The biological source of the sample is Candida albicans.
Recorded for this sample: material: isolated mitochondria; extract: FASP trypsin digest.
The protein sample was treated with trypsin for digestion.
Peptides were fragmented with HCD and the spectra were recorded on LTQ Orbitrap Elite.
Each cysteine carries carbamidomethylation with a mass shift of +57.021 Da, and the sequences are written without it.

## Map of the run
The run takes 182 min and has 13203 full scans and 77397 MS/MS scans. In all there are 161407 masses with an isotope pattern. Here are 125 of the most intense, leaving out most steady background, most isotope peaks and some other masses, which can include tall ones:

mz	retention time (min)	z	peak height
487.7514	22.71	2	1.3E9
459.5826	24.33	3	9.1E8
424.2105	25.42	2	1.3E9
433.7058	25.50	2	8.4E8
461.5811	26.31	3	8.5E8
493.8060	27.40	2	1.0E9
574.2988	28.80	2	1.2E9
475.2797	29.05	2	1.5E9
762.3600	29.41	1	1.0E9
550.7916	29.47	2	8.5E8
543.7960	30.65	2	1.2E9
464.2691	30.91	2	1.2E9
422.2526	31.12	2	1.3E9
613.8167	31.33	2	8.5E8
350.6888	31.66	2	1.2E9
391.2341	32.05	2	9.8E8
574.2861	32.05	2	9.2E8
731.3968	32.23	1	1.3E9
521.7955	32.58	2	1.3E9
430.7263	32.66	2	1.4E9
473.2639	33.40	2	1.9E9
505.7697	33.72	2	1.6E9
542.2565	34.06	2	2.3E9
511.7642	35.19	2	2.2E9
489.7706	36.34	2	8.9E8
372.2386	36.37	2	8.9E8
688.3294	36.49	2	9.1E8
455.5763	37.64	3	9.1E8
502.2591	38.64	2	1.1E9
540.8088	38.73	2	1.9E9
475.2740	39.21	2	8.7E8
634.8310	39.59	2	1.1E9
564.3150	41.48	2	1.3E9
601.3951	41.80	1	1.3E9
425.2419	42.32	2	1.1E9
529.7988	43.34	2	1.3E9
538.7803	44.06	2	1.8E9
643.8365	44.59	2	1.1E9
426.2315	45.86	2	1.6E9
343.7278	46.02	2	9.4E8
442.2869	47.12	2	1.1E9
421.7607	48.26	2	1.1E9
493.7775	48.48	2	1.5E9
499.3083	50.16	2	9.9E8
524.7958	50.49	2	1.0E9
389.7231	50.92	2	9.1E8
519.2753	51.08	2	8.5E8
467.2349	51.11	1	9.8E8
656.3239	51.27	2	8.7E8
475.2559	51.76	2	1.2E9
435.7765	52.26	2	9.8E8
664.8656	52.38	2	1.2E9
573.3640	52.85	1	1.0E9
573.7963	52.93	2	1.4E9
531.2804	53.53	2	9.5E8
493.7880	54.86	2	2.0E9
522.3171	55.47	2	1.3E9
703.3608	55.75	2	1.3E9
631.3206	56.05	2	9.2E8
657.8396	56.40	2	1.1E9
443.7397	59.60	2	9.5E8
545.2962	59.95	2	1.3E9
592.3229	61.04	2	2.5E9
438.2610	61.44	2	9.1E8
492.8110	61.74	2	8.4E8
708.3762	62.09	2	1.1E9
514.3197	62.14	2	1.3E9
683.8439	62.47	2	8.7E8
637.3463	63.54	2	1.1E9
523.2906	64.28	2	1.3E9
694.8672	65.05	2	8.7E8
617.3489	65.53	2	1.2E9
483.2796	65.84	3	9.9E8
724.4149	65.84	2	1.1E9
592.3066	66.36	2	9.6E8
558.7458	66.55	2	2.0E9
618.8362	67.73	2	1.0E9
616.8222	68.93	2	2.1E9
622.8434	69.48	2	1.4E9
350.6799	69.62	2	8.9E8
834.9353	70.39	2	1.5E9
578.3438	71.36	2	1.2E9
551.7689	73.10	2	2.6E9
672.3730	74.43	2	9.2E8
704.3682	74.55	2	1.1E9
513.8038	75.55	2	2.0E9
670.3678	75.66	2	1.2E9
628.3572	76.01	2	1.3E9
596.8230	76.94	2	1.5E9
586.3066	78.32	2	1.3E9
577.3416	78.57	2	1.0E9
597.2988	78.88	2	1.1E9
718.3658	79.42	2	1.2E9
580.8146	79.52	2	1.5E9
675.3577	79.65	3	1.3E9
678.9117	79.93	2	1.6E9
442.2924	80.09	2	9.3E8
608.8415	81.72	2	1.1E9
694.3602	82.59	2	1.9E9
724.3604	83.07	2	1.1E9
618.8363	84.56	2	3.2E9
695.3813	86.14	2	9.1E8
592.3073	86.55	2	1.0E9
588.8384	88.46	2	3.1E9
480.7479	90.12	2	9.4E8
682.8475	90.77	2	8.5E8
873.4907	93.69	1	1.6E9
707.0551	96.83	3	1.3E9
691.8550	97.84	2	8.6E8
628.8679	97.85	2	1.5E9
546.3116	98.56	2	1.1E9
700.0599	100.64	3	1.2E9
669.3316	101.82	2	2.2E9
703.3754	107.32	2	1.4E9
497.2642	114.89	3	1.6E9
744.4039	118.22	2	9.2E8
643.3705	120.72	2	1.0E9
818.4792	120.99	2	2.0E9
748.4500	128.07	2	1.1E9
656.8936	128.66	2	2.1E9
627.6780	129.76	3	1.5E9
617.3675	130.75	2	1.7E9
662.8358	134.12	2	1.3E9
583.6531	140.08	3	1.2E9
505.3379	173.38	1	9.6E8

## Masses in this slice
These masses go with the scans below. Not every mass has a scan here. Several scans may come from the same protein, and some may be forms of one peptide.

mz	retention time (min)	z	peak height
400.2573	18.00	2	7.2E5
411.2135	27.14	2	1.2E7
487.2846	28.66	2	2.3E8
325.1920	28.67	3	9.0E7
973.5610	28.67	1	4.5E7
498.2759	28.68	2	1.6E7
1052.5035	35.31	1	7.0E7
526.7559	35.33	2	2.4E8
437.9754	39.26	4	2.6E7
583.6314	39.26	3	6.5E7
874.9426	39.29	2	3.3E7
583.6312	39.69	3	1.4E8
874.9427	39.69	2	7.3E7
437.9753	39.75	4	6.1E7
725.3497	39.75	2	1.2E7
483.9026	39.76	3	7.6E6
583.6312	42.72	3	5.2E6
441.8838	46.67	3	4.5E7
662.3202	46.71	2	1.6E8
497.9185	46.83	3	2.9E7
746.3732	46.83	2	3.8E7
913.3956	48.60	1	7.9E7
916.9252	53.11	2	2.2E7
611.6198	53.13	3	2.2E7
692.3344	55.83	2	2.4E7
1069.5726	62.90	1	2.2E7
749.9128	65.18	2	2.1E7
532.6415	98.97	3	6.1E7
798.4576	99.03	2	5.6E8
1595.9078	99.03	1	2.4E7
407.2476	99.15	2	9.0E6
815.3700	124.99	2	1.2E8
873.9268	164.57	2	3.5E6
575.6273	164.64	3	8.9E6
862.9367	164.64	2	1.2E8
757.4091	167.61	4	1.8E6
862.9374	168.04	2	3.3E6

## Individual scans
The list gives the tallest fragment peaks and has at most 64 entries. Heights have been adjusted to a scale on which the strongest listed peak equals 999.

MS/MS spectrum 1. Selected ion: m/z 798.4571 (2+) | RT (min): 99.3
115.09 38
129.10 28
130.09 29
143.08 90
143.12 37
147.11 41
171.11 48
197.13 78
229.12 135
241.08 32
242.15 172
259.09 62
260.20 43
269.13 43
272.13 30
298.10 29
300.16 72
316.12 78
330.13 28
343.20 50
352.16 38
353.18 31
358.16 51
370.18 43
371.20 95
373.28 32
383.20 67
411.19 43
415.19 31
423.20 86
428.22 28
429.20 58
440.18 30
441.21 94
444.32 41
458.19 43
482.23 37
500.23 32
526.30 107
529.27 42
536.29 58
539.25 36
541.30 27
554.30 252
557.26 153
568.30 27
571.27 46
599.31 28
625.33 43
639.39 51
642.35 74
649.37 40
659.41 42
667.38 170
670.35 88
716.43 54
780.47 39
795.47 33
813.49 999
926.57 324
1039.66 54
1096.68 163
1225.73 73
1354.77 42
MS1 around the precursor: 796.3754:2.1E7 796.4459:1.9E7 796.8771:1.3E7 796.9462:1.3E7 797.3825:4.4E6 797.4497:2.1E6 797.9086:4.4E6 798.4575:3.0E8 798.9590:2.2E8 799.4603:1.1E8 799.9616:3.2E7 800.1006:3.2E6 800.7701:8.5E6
Possible sequences: {"AAVEEGILPGGGTALIK": "very strong, 99%"}
Source protein: Heat shock protein 60, mitochondrial (HSP60, O74261)
Fragment annotation: 813.49 y9, 926.57 y10, 242.15 b3, 1096.68 y12, 557.26 b6, 229.12 internal VE, 371.20 b4, 441.21 internal PGGGTA, 143.08 b2, 670.35 b7, 316.12 internal EEG, 642.35 a7, 1225.73 y13, 300.16 internal AVE, 259.09 internal EE, 429.20 internal AVEE, 716.43 y8, 1039.66 y11, 358.16 internal VEE, 343.20 a4, 171.11 internal AV, 260.20 y2, 370.18 internal PGGGT, 269.13 internal PGGG, 659.41 y7, 529.27 a6, 1354.77 y14, 147.11 y1, 444.32 y4, 115.09 a2, 482.23 b5-H2O, 143.12 internal AV-CO, 539.25 b6-H2O, 795.47 y9-H2O, 241.08 internal EE-H2O, 373.28 y3, 353.18 b4-H2O, 415.19 internal VEEG, 298.10 internal EEG-H2O, 130.09 y1-NH3, 129.10 y1-H2O

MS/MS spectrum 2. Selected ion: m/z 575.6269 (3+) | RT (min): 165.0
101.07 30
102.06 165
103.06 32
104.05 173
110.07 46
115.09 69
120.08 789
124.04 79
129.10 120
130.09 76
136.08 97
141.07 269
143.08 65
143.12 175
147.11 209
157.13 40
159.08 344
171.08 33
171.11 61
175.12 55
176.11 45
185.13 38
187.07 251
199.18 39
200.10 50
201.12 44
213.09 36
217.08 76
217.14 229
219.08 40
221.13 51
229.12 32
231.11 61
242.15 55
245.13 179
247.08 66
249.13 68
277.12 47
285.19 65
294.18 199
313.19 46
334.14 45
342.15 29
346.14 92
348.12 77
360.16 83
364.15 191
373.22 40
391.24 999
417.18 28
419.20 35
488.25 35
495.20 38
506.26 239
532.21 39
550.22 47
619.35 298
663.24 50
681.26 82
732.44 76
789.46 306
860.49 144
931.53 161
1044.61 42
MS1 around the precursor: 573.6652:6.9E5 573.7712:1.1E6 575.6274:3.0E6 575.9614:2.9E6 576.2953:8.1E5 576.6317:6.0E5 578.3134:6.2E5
Possible sequences: {"GEFTDMIAAGIIDPFK": "very strong, 99%"}
Source protein: Heat shock protein 60, mitochondrial (HSP60, O74261)
Fragment annotation: 391.24 y3, 120.08 imm(F), 159.08 a2, 789.46 y7, 619.35 y5, 187.07 b2, 506.26 y4, 217.14 internal PF-CO, 147.11 y1, 294.18 y2, 364.15 internal FTD, 245.13 internal PF, 143.12 internal GI-CO, 104.05 imm(M), 102.06 imm(E), 931.53 y9, 860.49 y8, 129.10 y1-H2O, 346.14 internal FTD-H2O, 360.16 internal DMI, 681.26 b6, 348.12 internal TDM, 732.44 y6, 217.08 internal TD, 130.09 y1-NH3, 115.09 internal AA-CO, 249.13 internal FT, 247.08 internal DM, 143.08 internal AA, 231.11 internal FT-H2O, 171.11 internal GI, 242.15 internal AGI, 221.13 internal FT-CO, 200.10 internal AAG, 663.24 b6-H2O, 550.22 b5, 277.12 internal EF, 313.19 internal IAAG, 334.14 b3, 201.12 internal ID-CO, 1044.61 y10, 373.22 y3-H2O, 157.13 internal IA-CO, 219.08 internal DM-CO, 532.21 b5-H2O, 185.13 internal IA, 495.20 internal FTDM, 213.09 internal DP, 488.25 y4-H2O, 229.12 internal ID, 417.18 b4-H2O

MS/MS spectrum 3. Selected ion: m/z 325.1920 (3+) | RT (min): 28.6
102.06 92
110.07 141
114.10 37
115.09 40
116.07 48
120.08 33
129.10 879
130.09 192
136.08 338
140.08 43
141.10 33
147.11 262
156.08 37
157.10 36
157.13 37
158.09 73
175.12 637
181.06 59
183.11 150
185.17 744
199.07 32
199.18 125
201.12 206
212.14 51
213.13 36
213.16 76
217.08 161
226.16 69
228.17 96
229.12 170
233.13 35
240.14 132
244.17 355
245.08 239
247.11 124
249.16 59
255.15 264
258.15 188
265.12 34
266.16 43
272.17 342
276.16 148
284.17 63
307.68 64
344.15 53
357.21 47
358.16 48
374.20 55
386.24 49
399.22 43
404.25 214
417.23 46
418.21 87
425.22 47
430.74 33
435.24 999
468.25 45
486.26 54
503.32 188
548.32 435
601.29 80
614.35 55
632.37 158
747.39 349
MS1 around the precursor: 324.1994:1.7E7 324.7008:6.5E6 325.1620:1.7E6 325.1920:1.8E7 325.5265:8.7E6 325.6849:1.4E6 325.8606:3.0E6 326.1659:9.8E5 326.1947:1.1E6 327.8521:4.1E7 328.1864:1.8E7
Possible sequences: {"ILDEVKEK": "very strong, 99%"}
Source protein: Heat shock protein 60, mitochondrial (HSP60, O74261)
Fragment annotation: 129.10 y1-H2O, 747.39 y6, 147.11 y1, 404.25 y3, 130.09 y1-NH3, 258.15 y2-H2O, 503.32 y4, 632.37 y5, 276.16 y2, 199.18 a2, 102.06 imm(E), 307.68 y5-H2O++, 374.20 y6++, 614.35 y5-H2O, 486.26 internal EVKE, 344.15 internal DEV, 386.24 y3-H2O, 358.16 internal LDE, 357.21 internal EVK, 430.74 y7++

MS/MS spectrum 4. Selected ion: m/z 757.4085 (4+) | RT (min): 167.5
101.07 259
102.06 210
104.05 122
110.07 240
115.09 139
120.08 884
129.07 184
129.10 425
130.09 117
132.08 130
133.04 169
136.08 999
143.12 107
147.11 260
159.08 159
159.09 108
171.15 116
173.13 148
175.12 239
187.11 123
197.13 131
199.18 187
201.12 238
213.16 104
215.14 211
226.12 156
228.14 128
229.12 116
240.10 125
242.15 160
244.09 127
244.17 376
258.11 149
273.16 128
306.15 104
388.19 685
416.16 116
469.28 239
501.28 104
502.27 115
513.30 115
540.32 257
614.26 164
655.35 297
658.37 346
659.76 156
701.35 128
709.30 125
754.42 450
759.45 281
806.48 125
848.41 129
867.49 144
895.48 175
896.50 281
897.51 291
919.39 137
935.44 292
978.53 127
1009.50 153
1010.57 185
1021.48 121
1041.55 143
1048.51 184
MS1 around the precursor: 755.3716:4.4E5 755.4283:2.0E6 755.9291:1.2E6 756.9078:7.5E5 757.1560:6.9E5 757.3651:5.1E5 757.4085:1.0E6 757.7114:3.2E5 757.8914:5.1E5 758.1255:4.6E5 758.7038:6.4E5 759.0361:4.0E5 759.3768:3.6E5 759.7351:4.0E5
Possible sequences: {"VVKN[Deamidated]GLVDASGVASLLATTECAIVDAPQPK isolated at M+2": "strong, 90%"}
Source protein: Heat shock protein 60, mitochondrial (HSP60, O74261)
Fragment annotation: 754.42 y7, 129.10 y1-H2O, 244.17 y2, 655.35 y6, 897.51 b9, 147.11 y1, 101.07 imm(Q), 540.32 y5, 469.28 y4, 102.06 imm(E), 133.04 imm(C(cam)), 867.49 y8, 1041.55 b11, 130.09 y1-NH3, 171.15 a2

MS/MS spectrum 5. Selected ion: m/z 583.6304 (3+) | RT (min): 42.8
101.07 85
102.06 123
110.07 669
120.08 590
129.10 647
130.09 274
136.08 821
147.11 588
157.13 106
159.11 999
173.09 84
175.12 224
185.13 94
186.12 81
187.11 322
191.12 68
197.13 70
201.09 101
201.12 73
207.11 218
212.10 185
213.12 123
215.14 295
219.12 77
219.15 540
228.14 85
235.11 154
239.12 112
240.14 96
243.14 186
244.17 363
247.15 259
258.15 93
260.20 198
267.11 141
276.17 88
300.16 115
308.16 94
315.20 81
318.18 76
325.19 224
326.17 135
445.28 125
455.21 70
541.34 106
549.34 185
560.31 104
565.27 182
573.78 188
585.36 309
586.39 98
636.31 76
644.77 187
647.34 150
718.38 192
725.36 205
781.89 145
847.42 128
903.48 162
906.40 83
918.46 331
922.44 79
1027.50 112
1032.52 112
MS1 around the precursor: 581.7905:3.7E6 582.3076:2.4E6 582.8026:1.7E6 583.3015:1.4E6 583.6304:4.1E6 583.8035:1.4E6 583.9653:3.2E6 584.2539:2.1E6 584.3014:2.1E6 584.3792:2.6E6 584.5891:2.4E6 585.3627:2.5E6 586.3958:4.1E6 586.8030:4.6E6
Possible sequences: {"SVIADVHTTEYEKEK": "strong, 90%"}
Source protein: Heat shock protein 60, mitochondrial (HSP60, O74261)
Fragment annotation: 159.11 a2, 136.08 imm(Y), 110.07 imm(H), 129.10 y1-H2O, 147.11 y1, 187.11 b2, 130.09 y1-NH3, 725.36 y12++, 573.78 y9-H2O++, 781.89 y13++, 102.06 imm(E), 300.16 internal IAD, 1027.50 y8, 258.15 y2-H2O, 455.21 y7-NH3++

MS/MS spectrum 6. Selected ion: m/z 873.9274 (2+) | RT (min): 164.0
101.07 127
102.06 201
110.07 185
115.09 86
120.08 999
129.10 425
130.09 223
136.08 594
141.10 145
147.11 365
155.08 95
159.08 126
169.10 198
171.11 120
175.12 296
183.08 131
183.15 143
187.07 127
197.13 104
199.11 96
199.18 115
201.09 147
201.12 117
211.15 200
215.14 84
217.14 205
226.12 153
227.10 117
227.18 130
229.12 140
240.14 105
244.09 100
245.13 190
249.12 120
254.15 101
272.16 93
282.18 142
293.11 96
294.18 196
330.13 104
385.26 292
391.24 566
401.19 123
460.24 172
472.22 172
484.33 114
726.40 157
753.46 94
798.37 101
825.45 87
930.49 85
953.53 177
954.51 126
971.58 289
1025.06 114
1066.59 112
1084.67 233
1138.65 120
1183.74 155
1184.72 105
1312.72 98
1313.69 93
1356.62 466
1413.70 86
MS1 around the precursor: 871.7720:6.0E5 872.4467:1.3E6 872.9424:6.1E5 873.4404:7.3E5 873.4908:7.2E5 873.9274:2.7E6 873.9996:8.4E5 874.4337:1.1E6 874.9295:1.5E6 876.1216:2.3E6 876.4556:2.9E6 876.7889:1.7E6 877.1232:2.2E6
Possible sequences: {"GEFTDMIAAGIIDPFK plus a sodium ion in place of a proton (+21.982 Da), site not determined": "weak, 40%", "other": "weak, 60%"}
Source protein: Heat shock protein 60, mitochondrial (HSP60, O74261), if the peptide is right
Fragment annotation: 120.08 imm(F), 391.24 y3, 1356.62 b13, 129.10 y1-H2O, 147.11 y1, 130.09 y1-NH3, 102.06 imm(E), 294.18 y2, 953.53 y9, 187.07 b2, 159.08 a2, 1066.59 y10, 1413.70 y13

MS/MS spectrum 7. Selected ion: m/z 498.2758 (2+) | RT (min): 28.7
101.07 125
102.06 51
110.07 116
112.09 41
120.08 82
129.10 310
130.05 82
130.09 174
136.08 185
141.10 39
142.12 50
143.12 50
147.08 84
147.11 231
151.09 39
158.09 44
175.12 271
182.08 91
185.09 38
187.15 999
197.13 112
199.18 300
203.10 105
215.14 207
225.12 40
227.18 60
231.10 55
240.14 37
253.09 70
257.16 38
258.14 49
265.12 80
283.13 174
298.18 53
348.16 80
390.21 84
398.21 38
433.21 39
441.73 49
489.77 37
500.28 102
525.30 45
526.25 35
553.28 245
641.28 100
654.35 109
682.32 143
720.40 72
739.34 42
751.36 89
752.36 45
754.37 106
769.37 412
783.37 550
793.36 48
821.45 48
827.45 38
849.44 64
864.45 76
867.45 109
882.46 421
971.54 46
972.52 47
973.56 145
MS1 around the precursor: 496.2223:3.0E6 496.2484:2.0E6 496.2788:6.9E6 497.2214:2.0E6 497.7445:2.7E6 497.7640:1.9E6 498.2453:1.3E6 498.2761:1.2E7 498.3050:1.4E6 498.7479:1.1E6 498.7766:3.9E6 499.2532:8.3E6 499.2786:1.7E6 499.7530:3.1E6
Against scan 3, this peptide measures about 21.98 Da heavier. Shared peaks include that scan's y1. Shifted by that mass, divided by the ion's charge: scan 3's y5 to 654.35, y6 to 769.37, y7++ to 441.73.
Possible sequences: {"ILDEVKEK, carrying a sodium ion in place of a proton (+21.982 Da) at an undetermined site": "strong, 90%"}
Source protein: Heat shock protein 60, mitochondrial (HSP60, O74261)
Fragment annotation: 882.46 y7, 769.37 y6, 129.10 y1-H2O, 199.18 a2, 147.11 y1, 130.09 y1-NH3, 654.35 y5, 751.36 y6-H2O, 864.45 y7-H2O, 720.40 b6, 849.44 b7, 227.18 b2, 102.06 imm(E), 441.73 y7++, 258.14 y2-H2O

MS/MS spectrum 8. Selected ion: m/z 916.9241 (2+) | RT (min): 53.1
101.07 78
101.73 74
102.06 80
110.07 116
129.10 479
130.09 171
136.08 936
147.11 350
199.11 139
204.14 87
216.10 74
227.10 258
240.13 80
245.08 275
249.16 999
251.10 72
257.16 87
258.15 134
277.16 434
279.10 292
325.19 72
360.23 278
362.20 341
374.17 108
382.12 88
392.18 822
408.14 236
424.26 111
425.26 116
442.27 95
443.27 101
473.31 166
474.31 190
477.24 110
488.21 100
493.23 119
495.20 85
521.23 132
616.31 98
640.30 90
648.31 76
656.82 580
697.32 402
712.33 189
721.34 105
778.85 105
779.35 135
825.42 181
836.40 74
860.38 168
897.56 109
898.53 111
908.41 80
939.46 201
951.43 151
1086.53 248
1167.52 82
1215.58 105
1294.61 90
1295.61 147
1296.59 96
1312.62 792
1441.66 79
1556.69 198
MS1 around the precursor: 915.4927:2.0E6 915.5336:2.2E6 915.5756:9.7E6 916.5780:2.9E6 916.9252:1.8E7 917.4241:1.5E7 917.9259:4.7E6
Possible sequences: {"IYDEPEFNKGYDSQK": "very strong, 99%"}
Source protein: Heat shock protein 60, mitochondrial (HSP60, O74261)
Fragment annotation: 249.16 a2, 136.08 imm(Y), 392.18 b3, 1312.62 y11, 656.82 y11++, 129.10 y1-H2O, 277.16 b2, 697.32 y6, 147.11 y1, 362.20 y3, 279.10 internal YD, 245.08 internal DE, 227.10 internal EP, 1086.53 y9, 408.14 internal YDE, 939.46 y8, 1556.69 y13, 712.33 y12-H2O++, 825.42 y7, 130.09 y1-NH3, 860.38 y14++, 1295.61 y11-NH3, 199.11 internal EP-CO, 779.35 y13++ iso1, 258.15 y2-NH3, 521.23 b4, 493.23 a4, 374.17 b3-H2O, 1215.58 y10, 721.34 y12++, 778.85 y13++, 488.21 internal PEFN, 616.31 internal PEFNK, 1294.61 y11-H2O, 640.30 y5, 257.16 y2-H2O, 908.41 p-NH3++, 102.06 imm(E), 1441.66 y12, 101.07 imm(Q), 648.31 y11-NH3++, 216.10 internal SQ, 251.10 internal YD-CO

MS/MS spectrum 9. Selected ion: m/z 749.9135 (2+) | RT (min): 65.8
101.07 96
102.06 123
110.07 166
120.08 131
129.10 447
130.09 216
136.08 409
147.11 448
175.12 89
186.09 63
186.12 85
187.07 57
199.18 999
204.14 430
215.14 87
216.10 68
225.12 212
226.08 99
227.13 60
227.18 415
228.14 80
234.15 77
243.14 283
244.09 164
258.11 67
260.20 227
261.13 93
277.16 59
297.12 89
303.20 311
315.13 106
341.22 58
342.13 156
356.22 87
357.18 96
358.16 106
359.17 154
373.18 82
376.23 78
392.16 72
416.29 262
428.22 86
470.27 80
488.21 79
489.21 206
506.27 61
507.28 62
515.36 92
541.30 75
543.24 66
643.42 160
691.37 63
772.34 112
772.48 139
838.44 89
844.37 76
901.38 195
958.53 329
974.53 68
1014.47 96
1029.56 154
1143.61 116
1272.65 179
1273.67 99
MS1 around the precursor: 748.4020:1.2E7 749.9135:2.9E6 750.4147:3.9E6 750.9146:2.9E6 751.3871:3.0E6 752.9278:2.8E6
Possible sequences: {"IIENAGEEGAVIVGK": "very strong, 99%"}
Source protein: Heat shock protein 60, mitochondrial (HSP60, O74261)
Fragment annotation: 199.18 a2, 147.11 y1, 129.10 y1-H2O, 204.14 y2, 227.18 b2, 958.53 y10, 303.20 y3, 243.14 internal IE, 416.29 y4, 130.09 y1-NH3, 225.12 internal IE-H2O, 1272.65 y13, 244.09 internal EN, 643.42 y7, 1029.56 y11, 102.06 imm(E), 1143.61 y12, 315.13 internal ENA, 226.08 internal EN-H2O, 357.18 internal IEN, 515.36 y5, 297.12 internal ENA-H2O, 215.14 internal IE-CO, 356.22 b3, 428.22 internal IENA, 186.12 y2-H2O, 470.27 b4, 228.14 internal GAV, 541.30 b5, 216.10 internal EN-CO, 258.11 internal AGE, 186.09 internal NA, 341.22 internal GAVI, 187.07 internal GE

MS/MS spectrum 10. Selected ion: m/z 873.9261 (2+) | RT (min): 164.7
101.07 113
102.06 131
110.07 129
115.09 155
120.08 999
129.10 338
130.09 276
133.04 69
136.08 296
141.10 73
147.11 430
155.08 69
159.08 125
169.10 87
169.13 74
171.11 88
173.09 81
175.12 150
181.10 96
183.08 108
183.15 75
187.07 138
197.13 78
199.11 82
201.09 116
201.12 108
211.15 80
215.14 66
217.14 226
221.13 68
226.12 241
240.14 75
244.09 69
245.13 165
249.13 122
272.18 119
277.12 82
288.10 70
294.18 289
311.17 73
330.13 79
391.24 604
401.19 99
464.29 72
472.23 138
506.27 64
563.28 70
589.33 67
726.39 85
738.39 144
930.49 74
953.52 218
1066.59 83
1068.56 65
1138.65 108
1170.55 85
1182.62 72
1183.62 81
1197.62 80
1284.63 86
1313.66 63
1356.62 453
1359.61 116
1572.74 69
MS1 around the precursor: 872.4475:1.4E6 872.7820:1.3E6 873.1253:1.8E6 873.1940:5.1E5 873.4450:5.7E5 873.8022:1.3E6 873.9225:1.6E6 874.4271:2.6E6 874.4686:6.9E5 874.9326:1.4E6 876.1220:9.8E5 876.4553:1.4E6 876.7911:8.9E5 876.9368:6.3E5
Possible sequences: {"GEFTDMIAAGIIDPFK and a sodium ion in place of a proton (+21.982 Da), position not fixed by the fragments": "weak, 40%", "other": "weak, 60%"}
Source protein: Heat shock protein 60, mitochondrial (HSP60, O74261), if the peptide is right
Fragment annotation: 120.08 imm(F), 391.24 y3, 1356.62 b13, 147.11 y1, 129.10 y1-H2O, 294.18 y2, 130.09 y1-NH3, 953.52 y9, 187.07 b2, 102.06 imm(E), 159.08 a2, 1066.59 y10

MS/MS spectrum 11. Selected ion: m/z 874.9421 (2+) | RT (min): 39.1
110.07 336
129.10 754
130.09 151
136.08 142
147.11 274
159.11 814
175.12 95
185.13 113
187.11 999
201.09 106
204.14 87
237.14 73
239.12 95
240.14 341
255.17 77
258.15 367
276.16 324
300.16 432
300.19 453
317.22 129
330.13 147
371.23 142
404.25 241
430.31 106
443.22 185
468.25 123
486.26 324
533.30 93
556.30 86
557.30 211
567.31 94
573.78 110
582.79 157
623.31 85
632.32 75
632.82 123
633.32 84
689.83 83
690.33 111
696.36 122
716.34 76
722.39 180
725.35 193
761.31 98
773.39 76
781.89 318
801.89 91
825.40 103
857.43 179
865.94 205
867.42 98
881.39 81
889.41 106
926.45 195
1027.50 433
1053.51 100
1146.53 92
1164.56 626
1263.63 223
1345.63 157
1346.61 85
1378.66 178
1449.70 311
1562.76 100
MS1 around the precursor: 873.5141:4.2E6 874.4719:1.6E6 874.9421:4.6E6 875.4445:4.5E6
The same neutral mass as scan 5, in a different charge state, but 4 min earlier. Shared peaks include that scan's b2, y1, y8, y12++ and y13++.
Possible sequences: {"SVIADVHTTEYEKEK": "very strong, 99%"}
Source protein: Heat shock protein 60, mitochondrial (HSP60, O74261)
Fragment annotation: 187.11 b2, 159.11 a2, 129.10 y1-H2O, 1164.56 y9, 300.19 b3, 1027.50 y8, 300.16 internal IAD, 258.15 y2-H2O, 110.07 imm(H), 486.26 b5, 276.16 y2, 781.89 y13++, 1449.70 y12, 147.11 y1, 404.25 y3, 1263.63 y10, 865.94 p-H2O++, 926.45 y7, 725.35 y12++, 722.39 b7, 1378.66 y11, 1345.63 b12, 582.79 y9++, 130.09 y1-NH3, 371.23 b4, 136.08 imm(Y), 468.25 b5-H2O, 696.36 y5, 185.13 internal IA, 690.33 y11++ iso1, 573.78 y9-H2O++, 825.40 y6, 1053.51 b10, 239.12 internal HT, 567.31 b6-H2O, 533.30 y4, 1146.53 y9-H2O, 801.89 b14++, 623.31 y10-H2O++, 689.83 y11++, 716.34 y12-H2O++, 773.39 y13-NH3++, 632.32 y10++, 237.14 internal VH

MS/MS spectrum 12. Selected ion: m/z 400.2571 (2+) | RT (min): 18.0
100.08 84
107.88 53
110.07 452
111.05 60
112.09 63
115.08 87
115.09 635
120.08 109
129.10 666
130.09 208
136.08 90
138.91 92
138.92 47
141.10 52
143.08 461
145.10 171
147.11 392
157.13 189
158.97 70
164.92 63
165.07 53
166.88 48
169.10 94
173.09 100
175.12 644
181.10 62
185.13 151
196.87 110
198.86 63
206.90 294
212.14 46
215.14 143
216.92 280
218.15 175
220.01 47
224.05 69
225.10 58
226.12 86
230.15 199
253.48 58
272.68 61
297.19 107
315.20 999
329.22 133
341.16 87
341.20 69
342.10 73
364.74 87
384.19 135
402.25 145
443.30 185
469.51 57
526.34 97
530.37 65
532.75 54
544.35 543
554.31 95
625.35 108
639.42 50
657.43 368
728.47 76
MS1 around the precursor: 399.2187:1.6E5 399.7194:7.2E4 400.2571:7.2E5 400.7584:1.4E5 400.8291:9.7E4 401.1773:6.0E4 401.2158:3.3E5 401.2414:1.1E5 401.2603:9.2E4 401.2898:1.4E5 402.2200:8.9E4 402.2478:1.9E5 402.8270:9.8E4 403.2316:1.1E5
Possible sequences: {"AAITKPAK": "very strong, 99%"}
Source protein: Heat shock protein 60, mitochondrial (HSP60, O74261)
Fragment annotation: 315.20 y3, 129.10 y1-H2O, 115.09 a2, 544.35 y5, 143.08 b2, 147.11 y1, 657.43 y6, 130.09 y1-NH3, 230.15 internal TK, 157.13 internal AI-CO, 443.30 y4, 218.15 y2, 185.13 internal AI, 215.14 internal IT, 329.22 y6++, 297.19 y3-H2O, 526.34 y5-H2O, 169.10 internal PA, 364.74 y7++, 728.47 y7, 272.68 y5++, 141.10 internal PA-CO, 639.42 y6-H2O, 212.14 internal TK-H2O

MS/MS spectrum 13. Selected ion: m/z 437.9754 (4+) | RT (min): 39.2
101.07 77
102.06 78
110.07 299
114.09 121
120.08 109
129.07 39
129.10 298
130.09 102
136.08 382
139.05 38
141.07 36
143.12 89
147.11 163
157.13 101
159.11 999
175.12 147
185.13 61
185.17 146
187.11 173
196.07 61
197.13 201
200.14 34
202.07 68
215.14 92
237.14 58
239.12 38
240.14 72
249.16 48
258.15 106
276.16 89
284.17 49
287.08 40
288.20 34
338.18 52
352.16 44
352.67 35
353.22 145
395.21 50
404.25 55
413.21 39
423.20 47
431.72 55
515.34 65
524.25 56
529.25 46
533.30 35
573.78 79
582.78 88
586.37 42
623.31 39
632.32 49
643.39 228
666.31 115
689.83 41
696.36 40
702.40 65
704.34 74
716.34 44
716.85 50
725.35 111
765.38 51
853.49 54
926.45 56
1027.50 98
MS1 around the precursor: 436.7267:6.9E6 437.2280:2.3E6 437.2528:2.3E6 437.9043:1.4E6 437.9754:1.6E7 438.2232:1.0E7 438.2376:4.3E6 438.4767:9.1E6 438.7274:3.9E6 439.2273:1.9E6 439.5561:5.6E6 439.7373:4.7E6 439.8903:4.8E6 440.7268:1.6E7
Same neutral mass as scan 11, in a different charge state and at about the same time. The peaks in common include scan 11's y4, y5, y7, y8, y9++, y10++, y11++ and y12++.
Possible sequences: {"SVIADVHTTEYEKEK": "very strong, 99%"}
Source protein: Heat shock protein 60, mitochondrial (HSP60, O74261)
Fragment annotation: 159.11 a2, 136.08 imm(Y), 110.07 imm(H), 129.10 y1-H2O, 187.11 b2, 147.11 y1, 353.22 b4-H2O, 725.35 y12++, 258.15 y2-H2O, 130.09 y1-NH3, 157.13 internal IA-CO, 1027.50 y8, 276.16 y2, 582.78 y9++, 573.78 y9-H2O++, 102.06 imm(E), 185.13 internal IA, 237.14 internal VH, 926.45 y7, 404.25 y3, 338.18 internal VHT, 716.85 y12-H2O++ iso1, 632.32 y10++, 716.34 y12-H2O++, 352.16 internal DVH, 689.83 y11++, 696.36 y5, 623.31 y10-H2O++, 239.12 internal HT, 533.30 y4

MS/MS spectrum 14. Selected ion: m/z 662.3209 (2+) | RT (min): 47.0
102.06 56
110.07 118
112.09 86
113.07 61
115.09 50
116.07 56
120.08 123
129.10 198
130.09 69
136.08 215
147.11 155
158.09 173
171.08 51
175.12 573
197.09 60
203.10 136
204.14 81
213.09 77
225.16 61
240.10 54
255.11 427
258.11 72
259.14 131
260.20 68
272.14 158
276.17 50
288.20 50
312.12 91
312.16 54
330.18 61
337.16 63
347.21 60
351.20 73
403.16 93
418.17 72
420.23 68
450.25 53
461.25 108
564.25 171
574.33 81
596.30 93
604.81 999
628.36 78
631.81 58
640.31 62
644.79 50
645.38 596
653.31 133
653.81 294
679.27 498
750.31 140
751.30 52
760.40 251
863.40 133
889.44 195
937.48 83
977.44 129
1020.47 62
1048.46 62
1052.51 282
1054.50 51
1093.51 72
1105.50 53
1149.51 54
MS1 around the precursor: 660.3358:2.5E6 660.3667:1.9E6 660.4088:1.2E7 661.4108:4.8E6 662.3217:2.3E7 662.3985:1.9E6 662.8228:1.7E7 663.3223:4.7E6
Possible sequences: {"DRYEDALNATR": "very strong, 99%"}
Source protein: Heat shock protein 60, mitochondrial (HSP60, O74261)
Fragment annotation: 604.81 y10++, 645.38 y6, 175.12 y1, 679.27 b5, 255.11 b2-NH3, 653.81 p-NH3++, 1052.51 y9, 760.40 y7, 136.08 imm(Y), 889.44 y8, 158.09 y1-NH3, 564.25 b4, 272.14 b2, 750.31 b6, 653.31 p-H2O++, 863.40 b7, 259.14 y2-NH3, 977.44 b8, 461.25 y4, 596.30 y10-NH3++, 112.09 imm(R-NH3), 574.33 y5, 418.17 b3-NH3, 330.18 y3-NH3, 347.21 y3, 102.06 imm(E), 1149.51 b10, 276.17 y2

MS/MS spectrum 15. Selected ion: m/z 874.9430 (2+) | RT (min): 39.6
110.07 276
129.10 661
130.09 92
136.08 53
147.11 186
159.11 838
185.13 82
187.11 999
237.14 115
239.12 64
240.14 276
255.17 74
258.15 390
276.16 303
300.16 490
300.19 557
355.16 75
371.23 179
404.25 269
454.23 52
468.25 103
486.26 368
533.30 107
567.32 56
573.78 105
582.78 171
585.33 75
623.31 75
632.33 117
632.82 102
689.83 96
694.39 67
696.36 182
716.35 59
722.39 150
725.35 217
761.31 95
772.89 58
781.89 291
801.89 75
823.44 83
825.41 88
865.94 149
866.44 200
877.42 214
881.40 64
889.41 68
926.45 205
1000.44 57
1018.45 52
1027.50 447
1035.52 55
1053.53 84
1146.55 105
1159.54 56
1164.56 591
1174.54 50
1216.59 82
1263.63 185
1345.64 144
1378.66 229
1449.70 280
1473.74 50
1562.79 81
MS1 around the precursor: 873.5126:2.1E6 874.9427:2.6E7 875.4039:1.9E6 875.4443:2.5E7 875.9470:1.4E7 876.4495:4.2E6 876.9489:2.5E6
The same neutral mass as scan 13, at another charge and at about the same time. Shared peaks include that scan's y3, y4, y5, y7, y8, y9++, y11++ and y12++.
Possible sequences: {"SVIADVHTTEYEKEK": "very strong, 99%"}
Source protein: Heat shock protein 60, mitochondrial (HSP60, O74261)
Fragment annotation: 187.11 b2, 159.11 a2, 129.10 y1-H2O, 1164.56 y9, 300.19 b3, 300.16 internal IAD, 1027.50 y8, 258.15 y2-H2O, 486.26 b5, 276.16 y2, 781.89 y13++, 1449.70 y12, 110.07 imm(H), 404.25 y3, 1378.66 y11, 725.35 y12++, 926.45 y7, 866.44 p-H2O++ iso1, 147.11 y1, 1263.63 y10, 696.36 y5, 371.23 b4, 582.78 y9++, 722.39 b7, 865.94 p-H2O++, 1345.64 b12, 237.14 internal VH, 533.30 y4, 1146.55 y9-H2O, 573.78 y9-H2O++, 468.25 b5-H2O, 689.83 y11++, 130.09 y1-NH3, 825.41 y6, 1053.53 b10, 823.44 b8, 185.13 internal IA, 1216.59 b11, 1562.79 y13, 623.31 y10-H2O++, 801.89 b14++, 585.33 b6, 694.39 a7, 239.12 internal HT, 716.35 y12-H2O++, 772.89 y13-H2O++, 567.32 b6-H2O, 1035.52 b10-H2O, 136.08 imm(Y), 1473.74 b13

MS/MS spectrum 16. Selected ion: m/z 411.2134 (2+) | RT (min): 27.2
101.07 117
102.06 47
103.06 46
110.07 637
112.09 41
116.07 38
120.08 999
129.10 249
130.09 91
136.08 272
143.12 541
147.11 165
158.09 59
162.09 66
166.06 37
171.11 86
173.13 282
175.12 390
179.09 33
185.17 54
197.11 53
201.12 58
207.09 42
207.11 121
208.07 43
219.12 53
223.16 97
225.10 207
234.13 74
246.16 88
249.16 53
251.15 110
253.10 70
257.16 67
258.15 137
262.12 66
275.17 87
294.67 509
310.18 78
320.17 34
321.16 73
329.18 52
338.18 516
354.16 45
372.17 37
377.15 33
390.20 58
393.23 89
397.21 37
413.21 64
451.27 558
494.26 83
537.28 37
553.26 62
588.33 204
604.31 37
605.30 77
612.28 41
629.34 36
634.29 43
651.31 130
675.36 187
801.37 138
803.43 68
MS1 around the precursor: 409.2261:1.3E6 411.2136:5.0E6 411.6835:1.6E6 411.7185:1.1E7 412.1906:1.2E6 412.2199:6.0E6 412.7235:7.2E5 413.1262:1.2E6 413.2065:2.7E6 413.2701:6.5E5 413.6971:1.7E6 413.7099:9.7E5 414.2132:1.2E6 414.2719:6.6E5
Possible sequences: {"AVNFDQK": "very strong, 98%"}
Source protein: Heat shock protein 60, mitochondrial (HSP60, O74261)
Fragment annotation: 120.08 imm(F), 143.12 a2, 129.10 y1-H2O, 147.11 y1, 258.15 y2-NH3, 651.31 y5, 101.07 imm(Q), 130.09 y1-NH3, 275.17 y2, 171.11 b2, 257.16 a3, 390.20 y3, 634.29 y5-NH3, 537.28 y4, 377.15 internal NFD

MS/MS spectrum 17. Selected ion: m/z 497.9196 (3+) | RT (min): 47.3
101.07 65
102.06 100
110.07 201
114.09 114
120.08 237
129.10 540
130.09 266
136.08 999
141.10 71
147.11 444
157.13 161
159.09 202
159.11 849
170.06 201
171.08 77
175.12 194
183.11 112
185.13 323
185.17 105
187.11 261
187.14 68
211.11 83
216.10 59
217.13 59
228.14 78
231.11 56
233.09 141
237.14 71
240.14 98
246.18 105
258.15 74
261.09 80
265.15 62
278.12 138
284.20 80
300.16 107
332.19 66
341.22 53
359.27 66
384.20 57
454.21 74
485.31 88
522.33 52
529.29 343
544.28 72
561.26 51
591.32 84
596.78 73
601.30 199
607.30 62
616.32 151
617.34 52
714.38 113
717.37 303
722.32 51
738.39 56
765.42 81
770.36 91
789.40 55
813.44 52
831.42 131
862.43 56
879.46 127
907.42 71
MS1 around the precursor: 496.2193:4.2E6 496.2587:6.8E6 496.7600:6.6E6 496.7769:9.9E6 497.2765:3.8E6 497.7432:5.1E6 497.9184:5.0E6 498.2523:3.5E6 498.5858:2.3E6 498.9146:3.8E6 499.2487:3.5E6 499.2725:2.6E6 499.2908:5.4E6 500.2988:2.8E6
Compared with scan 5, this peptide measures about 257.13 Da lighter. Recurring here: scan 5's b2 and y1. Shifted by that mass, divided by the ion's charge: that scan's y8 to 770.36 (y6 here), y12++ to 596.78 (y10++ here).
Possible sequences: {"SVIADVHTTEYEK": "very strong, 99%"}
Source protein: Heat shock protein 60, mitochondrial (HSP60, O74261)
Fragment annotation: 136.08 imm(Y), 159.11 a2, 129.10 y1-H2O, 147.11 y1, 130.09 y1-NH3, 187.11 b2, 110.07 imm(H), 300.16 internal IAD, 102.06 imm(E), 770.36 y6, 211.11 y3-H2O++, 284.20 internal VIA, 258.15 y2-H2O, 454.21 y7++, 596.78 y10++, 907.42 y7, 561.26 y9++
Further peaks fit a co-eluting peptide: YNTSPWAR (2+), giving 175.12 y1, 278.12 b2, 529.29 y4, 616.32 y5, 717.37 y6, 831.42 y7

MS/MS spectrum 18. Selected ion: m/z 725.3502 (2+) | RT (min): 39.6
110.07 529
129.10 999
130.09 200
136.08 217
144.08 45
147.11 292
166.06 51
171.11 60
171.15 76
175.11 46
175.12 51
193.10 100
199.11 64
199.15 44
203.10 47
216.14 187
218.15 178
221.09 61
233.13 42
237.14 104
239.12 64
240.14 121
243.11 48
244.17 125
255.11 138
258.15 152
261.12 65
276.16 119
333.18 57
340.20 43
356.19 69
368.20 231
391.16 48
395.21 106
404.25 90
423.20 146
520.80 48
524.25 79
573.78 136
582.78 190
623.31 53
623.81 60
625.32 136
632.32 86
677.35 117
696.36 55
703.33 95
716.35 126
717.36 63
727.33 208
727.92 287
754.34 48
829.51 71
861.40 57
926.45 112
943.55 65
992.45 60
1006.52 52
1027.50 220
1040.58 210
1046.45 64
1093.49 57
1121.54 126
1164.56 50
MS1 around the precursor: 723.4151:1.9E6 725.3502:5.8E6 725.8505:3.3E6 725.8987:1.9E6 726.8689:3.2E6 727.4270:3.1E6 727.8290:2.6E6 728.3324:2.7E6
Against scan 11, this peptide measures about 299.18 Da lighter. The peaks in common include that scan's y2, y3, y5, y7, y8, y9, y9++ and y10++. Moved by the same mass: that scan's b7 to 423.20 (b4 here), b10 to 754.34 (b7 here), b12 to 1046.45 (b9 here).
Possible sequences: {"ADVHTTEYEKEK": "very strong, 99%"}
Source protein: Heat shock protein 60, mitochondrial (HSP60, O74261)
Fragment annotation: 129.10 y1-H2O, 110.07 imm(H), 147.11 y1, 1027.50 y8, 136.08 imm(Y), 130.09 y1-NH3, 582.78 y9++, 258.15 a3, 423.20 b4, 573.78 y9-H2O++, 716.35 p-H2O++, 276.16 y2, 926.45 y7, 395.21 a4, 404.25 y3, 632.32 y10++, 524.25 b5, 1046.45 b9, 623.81 y10-H2O++ iso1, 696.36 y5, 623.31 y10-H2O++, 1164.56 y9, 754.34 b7

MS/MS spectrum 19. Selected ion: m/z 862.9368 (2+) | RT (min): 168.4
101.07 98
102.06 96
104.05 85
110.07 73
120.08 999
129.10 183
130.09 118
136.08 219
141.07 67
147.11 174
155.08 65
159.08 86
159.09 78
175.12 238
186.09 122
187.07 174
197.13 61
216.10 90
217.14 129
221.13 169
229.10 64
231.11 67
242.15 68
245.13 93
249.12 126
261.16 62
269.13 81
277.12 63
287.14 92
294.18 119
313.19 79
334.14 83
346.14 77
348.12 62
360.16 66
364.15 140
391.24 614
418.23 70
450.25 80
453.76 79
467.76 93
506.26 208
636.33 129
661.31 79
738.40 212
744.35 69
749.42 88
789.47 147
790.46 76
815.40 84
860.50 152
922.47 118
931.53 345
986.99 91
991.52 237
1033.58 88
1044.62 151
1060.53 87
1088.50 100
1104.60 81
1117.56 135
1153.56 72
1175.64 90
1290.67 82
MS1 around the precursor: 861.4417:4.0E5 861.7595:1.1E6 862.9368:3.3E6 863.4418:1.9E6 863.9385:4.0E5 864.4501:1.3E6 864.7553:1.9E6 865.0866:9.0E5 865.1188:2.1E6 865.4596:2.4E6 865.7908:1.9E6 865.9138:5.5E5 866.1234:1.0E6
The same neutral mass as scan 2, at another charge, but 3 min later. Recurring here: that scan's b3, y1, y2, y3, y4, y8, y9 and y10.
Possible sequences: {"GEFTDMIAAGIIDPFK": "very strong, 99%"}
Source protein: Heat shock protein 60, mitochondrial (HSP60, O74261)
Fragment annotation: 120.08 imm(F), 391.24 y3, 931.53 y9, 506.26 y4, 129.10 y1-H2O, 147.11 y1, 187.07 b2, 221.13 internal FT-CO, 860.50 y8, 1044.62 y10, 364.15 internal FTD, 217.14 internal PF-CO, 249.12 internal FT, 294.18 y2, 130.09 y1-NH3, 102.06 imm(E), 245.13 internal PF, 159.08 a2, 104.05 imm(M), 334.14 b3, 313.19 internal IAAG, 346.14 internal FTD-H2O, 242.15 internal AGI, 231.11 internal FT-H2O, 360.16 internal DPF, 277.12 internal EF, 348.12 internal TDM

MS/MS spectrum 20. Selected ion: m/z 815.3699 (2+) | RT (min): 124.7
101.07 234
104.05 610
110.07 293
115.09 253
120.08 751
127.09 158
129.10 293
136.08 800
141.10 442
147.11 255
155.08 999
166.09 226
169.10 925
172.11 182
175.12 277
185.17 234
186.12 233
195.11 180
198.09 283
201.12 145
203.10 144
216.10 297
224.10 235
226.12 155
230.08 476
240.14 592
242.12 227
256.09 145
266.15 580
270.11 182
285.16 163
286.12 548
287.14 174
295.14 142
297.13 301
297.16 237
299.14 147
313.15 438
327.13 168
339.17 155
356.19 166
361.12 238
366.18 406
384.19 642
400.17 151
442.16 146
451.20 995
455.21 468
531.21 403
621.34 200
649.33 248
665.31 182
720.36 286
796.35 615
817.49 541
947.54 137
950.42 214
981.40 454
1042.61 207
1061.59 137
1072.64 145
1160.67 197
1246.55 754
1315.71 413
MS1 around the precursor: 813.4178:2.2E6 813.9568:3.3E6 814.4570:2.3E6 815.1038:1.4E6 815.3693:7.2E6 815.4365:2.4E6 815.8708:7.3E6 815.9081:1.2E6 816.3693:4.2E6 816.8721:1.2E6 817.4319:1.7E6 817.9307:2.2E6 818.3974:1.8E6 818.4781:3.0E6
Possible sequences: {"GSPAAPPAPGMGGMPGMF": "strong, 90%"}
Source protein: Heat shock protein 60, mitochondrial (HSP60, O74261)
Fragment annotation: 451.20 y4, 1246.55 y13, 120.08 imm(F), 384.19 b5, 104.05 imm(M), 240.14 internal PAA, 266.15 internal APP, 286.12 internal PGM, 981.40 y10, 313.15 b4, 366.18 b5-H2O, 531.21 internal PGMGGM, 297.13 y2, 649.33 b8, 224.10 b3-H2O, 242.12 b3, 166.09 y1, 621.34 a8, 356.19 a5, 285.16 a4, 226.12 internal APG, 400.17 internal PGMGG, 295.14 b4-H2O

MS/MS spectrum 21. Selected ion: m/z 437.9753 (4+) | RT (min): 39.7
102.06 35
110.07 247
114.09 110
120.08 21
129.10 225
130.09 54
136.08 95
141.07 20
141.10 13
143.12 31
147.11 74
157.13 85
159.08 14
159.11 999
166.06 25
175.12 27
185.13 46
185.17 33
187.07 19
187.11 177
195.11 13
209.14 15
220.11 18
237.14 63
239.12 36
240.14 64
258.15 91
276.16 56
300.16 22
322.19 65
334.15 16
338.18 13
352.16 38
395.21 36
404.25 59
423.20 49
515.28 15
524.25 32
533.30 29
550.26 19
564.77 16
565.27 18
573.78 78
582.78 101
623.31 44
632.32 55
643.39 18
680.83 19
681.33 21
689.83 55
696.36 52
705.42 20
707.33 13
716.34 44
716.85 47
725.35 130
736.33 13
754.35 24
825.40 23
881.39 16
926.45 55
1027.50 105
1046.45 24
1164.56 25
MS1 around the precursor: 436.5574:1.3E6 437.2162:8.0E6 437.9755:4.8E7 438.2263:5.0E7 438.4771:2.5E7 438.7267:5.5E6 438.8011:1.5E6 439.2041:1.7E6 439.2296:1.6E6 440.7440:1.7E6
Same precursor as scan 13. The peaks in common include that scan's y4, y5, y7, y8, y9++, y10++, y11++ and y12++.
Possible sequences: {"SVIADVHTTEYEKEK": "very strong, 99%"}
Source protein: Heat shock protein 60, mitochondrial (HSP60, O74261)
Fragment annotation: 159.11 a2, 110.07 imm(H), 129.10 y1-H2O, 187.11 b2, 725.35 y12++, 1027.50 y8, 582.78 y9++, 136.08 imm(Y), 258.15 y2-H2O, 157.13 internal IA-CO, 573.78 y9-H2O++, 147.11 y1, 237.14 internal VH, 404.25 y3, 276.16 y2, 632.32 y10++, 926.45 y7, 689.83 y11++, 130.09 y1-NH3, 696.36 y5, 423.20 internal ADVH, 716.85 y12-H2O++ iso1, 185.13 internal IA, 716.34 y12-H2O++, 623.31 y10-H2O++, 352.16 internal DVH, 239.12 internal HT, 102.06 imm(E), 533.30 y4, 1164.56 y9, 825.40 y6, 300.16 internal IAD, 681.33 y11-H2O++ iso1, 187.07 internal AD, 550.26 internal EYEK, 680.83 y11-H2O++, 515.28 y4-H2O, 209.14 internal VH-CO, 159.08 internal AD-CO, 338.18 internal VHT

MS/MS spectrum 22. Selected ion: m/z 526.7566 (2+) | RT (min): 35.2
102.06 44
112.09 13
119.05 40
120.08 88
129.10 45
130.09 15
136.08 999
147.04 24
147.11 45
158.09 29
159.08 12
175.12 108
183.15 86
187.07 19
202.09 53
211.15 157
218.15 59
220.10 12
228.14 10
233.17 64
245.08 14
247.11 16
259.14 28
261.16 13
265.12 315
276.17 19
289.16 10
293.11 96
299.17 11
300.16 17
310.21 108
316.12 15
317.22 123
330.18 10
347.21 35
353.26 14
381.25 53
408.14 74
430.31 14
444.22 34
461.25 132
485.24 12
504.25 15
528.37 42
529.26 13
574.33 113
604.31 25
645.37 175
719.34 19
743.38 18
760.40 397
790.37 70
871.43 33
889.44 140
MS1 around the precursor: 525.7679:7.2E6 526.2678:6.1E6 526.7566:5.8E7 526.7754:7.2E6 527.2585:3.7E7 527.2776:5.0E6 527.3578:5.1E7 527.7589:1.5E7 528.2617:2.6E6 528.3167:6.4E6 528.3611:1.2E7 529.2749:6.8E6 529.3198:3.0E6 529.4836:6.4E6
Relative to scan 14, this peptide measures about 271.13 Da lighter. Shared peaks include that scan's y1, y2, y3, y4, y5, y6, y7 and y8. Moved by the same mass: that scan's b4 to 293.11 (b2 here), b5 to 408.14 (b3 here).
Possible sequences: {"YEDALNATR": "very strong, 99%"}
Source protein: Heat shock protein 60, mitochondrial (HSP60, O74261)
Fragment annotation: 136.08 imm(Y), 760.40 y7, 265.12 a2, 645.37 y6, 889.44 y8, 461.25 y4, 574.33 y5, 175.12 y1, 293.11 b2, 408.14 b3, 102.06 imm(E), 347.21 y3, 444.22 y4-NH3, 871.43 y8-H2O, 158.09 y1-NH3, 259.14 y2-NH3, 187.07 internal DA, 276.17 y2, 743.38 y7-NH3, 300.16 internal DAL, 316.12 internal EDA, 245.08 internal ED, 112.09 imm(R-NH3), 159.08 internal DA-CO, 299.17 internal ALN, 330.18 y3-NH3, 228.14 internal LN

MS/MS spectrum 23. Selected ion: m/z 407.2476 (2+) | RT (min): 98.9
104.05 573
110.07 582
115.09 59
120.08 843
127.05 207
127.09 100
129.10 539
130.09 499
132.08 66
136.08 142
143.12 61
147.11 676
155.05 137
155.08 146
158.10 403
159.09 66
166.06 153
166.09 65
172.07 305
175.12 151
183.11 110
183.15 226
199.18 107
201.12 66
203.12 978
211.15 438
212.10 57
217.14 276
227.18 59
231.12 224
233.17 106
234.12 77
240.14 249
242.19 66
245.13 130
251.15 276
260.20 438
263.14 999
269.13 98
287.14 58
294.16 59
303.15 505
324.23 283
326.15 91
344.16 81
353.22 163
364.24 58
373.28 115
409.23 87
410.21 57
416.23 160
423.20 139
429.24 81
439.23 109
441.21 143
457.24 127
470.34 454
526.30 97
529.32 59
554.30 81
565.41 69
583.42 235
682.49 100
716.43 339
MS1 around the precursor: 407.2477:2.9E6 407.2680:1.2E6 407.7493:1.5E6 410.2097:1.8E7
Compared with scan 1, this peptide measures about 782.42 Da lighter. Recurring here: scan 1's y1, y2, y3 and y8.
Possible sequences: {"PGGGTALIK": "very strong, 99%"}
Source protein: Heat shock protein 60, mitochondrial (HSP60, O74261)
Fragment annotation: 147.11 y1, 129.10 y1-H2O, 130.09 y1-NH3, 260.20 y2, 716.43 y8, 155.08 b2, 441.21 b6, 423.20 b6-H2O, 373.28 y3, 127.09 a2, 269.13 b4, 526.30 a7, 554.30 b7, 242.19 y2-H2O, 212.10 b3

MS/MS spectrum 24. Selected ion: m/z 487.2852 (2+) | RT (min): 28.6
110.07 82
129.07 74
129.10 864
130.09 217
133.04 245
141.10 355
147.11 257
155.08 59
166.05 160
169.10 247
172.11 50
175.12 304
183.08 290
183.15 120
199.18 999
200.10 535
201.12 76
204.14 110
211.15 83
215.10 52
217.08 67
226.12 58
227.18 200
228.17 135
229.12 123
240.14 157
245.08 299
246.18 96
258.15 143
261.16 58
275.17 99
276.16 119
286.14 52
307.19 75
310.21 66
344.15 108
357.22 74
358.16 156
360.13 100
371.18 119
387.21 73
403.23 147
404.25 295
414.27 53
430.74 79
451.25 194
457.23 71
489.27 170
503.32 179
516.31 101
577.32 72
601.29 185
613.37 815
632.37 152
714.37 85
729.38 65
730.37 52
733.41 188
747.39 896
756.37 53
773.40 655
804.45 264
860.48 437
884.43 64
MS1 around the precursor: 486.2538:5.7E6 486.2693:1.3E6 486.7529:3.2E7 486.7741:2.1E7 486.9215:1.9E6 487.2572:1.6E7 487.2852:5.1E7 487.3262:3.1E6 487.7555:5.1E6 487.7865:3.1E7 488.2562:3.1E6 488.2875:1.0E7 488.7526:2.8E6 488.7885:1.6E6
Same neutral mass as scan 3, at another charge and at about the same time. Recurring here: scan 3's y1, y2, y3, y4, y5, y6 and y7++.
Possible sequences: {"ILDEVKEK": "very strong, 99%"}
Source protein: Heat shock protein 60, mitochondrial (HSP60, O74261)
Fragment annotation: 199.18 a2, 747.39 y6, 129.10 y1-H2O, 860.48 y7, 404.25 y3, 147.11 y1, 130.09 y1-NH3, 227.18 b2, 503.32 y4, 358.16 internal LDE, 632.37 y5, 258.15 y2-H2O, 276.16 y2, 344.15 internal DEV, 430.74 y7++, 357.22 internal EVK, 457.23 internal LDEV, 729.38 y6-H2O, 730.37 y6-NH3

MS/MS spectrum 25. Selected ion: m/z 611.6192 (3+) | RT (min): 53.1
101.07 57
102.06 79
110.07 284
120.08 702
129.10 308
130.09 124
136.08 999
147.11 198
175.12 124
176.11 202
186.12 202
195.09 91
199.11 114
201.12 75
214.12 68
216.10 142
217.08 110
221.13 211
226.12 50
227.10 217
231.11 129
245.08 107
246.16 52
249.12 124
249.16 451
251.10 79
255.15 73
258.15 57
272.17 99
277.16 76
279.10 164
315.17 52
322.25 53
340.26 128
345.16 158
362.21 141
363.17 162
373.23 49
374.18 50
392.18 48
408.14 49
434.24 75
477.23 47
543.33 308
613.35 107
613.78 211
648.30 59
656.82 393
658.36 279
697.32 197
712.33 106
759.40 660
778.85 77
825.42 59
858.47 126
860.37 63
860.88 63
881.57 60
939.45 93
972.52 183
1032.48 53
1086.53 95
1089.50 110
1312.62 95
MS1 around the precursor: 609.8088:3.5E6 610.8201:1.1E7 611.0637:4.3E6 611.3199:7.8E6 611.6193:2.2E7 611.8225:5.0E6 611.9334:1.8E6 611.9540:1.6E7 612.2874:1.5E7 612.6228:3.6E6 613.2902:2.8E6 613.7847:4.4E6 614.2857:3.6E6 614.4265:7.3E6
Same neutral mass as scan 8, in a different charge state and at about the same time. Shared peaks include that scan's y3, y6, y7, y8, y9, y11, y11++ and y13++.
Possible sequences: {"IYDEPEFNKGYDSQK": "very strong, 99%"}
Source protein: Heat shock protein 60, mitochondrial (HSP60, O74261)
Fragment annotation: 136.08 imm(Y), 120.08 imm(F), 249.16 a2, 656.82 y11++, 129.10 y1-H2O, 227.10 internal EP, 186.12 internal KG, 147.11 y1, 697.32 y6, 279.10 internal YD, 216.10 internal SQ, 362.21 y3, 130.09 y1-NH3, 199.11 internal EP-CO, 217.08 internal DE-CO, 245.08 internal DE, 712.33 y12-H2O++, 1312.62 y11, 1086.53 y9, 939.45 y8, 102.06 imm(E), 251.10 internal YD-CO, 778.85 y13++, 277.16 b2, 648.30 y11-NH3++, 825.42 y7, 258.15 y2-NH3, 101.07 imm(Q), 374.18 b3-H2O, 408.14 internal YDE, 392.18 b3, 477.23 y4

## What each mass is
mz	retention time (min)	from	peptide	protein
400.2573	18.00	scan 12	AAITKPAK	HSP60
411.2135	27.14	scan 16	AVNFDQK	HSP60
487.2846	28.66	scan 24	ILDEVKEK	HSP60
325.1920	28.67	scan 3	ILDEVKEK	HSP60
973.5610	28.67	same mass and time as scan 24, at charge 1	ILDEVKEK	HSP60
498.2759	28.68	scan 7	ILDEVKEK and a sodium ion in place of a proton (+21.982 Da), position not fixed by the fragments	HSP60
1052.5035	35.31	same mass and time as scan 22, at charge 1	YEDALNATR	HSP60
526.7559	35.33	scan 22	YEDALNATR	HSP60
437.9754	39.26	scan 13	SVIADVHTTEYEKEK	HSP60
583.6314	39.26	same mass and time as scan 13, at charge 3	SVIADVHTTEYEKEK	HSP60
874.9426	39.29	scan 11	SVIADVHTTEYEKEK	HSP60
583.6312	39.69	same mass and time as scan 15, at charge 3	SVIADVHTTEYEKEK	HSP60
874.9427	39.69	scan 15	SVIADVHTTEYEKEK	HSP60
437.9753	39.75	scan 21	SVIADVHTTEYEKEK	HSP60
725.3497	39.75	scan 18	ADVHTTEYEKEK	HSP60
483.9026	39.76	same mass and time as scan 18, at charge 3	ADVHTTEYEKEK	HSP60
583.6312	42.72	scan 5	SVIADVHTTEYEKEK	HSP60
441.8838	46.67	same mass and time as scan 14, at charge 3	DRYEDALNATR	HSP60
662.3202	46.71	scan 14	DRYEDALNATR	HSP60
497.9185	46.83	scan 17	SVIADVHTTEYEK	HSP60
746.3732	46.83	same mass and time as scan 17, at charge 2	SVIADVHTTEYEK	HSP60
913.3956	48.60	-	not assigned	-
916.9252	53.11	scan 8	IYDEPEFNKGYDSQK	HSP60
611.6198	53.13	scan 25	IYDEPEFNKGYDSQK	HSP60
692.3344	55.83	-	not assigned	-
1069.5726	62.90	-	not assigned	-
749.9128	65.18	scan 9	IIENAGEEGAVIVGK	HSP60
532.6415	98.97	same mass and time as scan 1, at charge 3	AAVEEGILPGGGTALIK	HSP60
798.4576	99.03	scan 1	AAVEEGILPGGGTALIK	HSP60
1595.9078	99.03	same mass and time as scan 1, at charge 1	AAVEEGILPGGGTALIK	HSP60
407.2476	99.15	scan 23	PGGGTALIK	HSP60
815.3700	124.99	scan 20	GSPAAPPAPGMGGMPGMF	HSP60
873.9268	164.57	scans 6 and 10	GEFTDMIAAGIIDPFK, carrying a sodium ion in place of a proton (+21.982 Da) at an undetermined site (only a guess)	HSP60, if the peptide is right
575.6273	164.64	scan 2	GEFTDMIAAGIIDPFK	HSP60
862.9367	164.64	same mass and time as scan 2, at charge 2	GEFTDMIAAGIIDPFK	HSP60
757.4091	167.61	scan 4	VVKN[Deamidated]GLVDASGVASLLATTECAIVDAPQPK isolated at M+2	HSP60
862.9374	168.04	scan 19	GEFTDMIAAGIIDPFK	HSP60

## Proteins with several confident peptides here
- Scans 1, 2, 3, 4, 5, 7, 8, 9, 11, 12, 13, 14, 15, 16, 17, 18, 19, 20, 21, 22, 23, 24 and 25: 15 peptides of Heat shock protein 60, mitochondrial (HSP60, O74261). These scans cover residues 367-381, 411-438, 442-456, 464-471 and 473-566 of its 566 residues. Scans 6 and 10 may belong here too.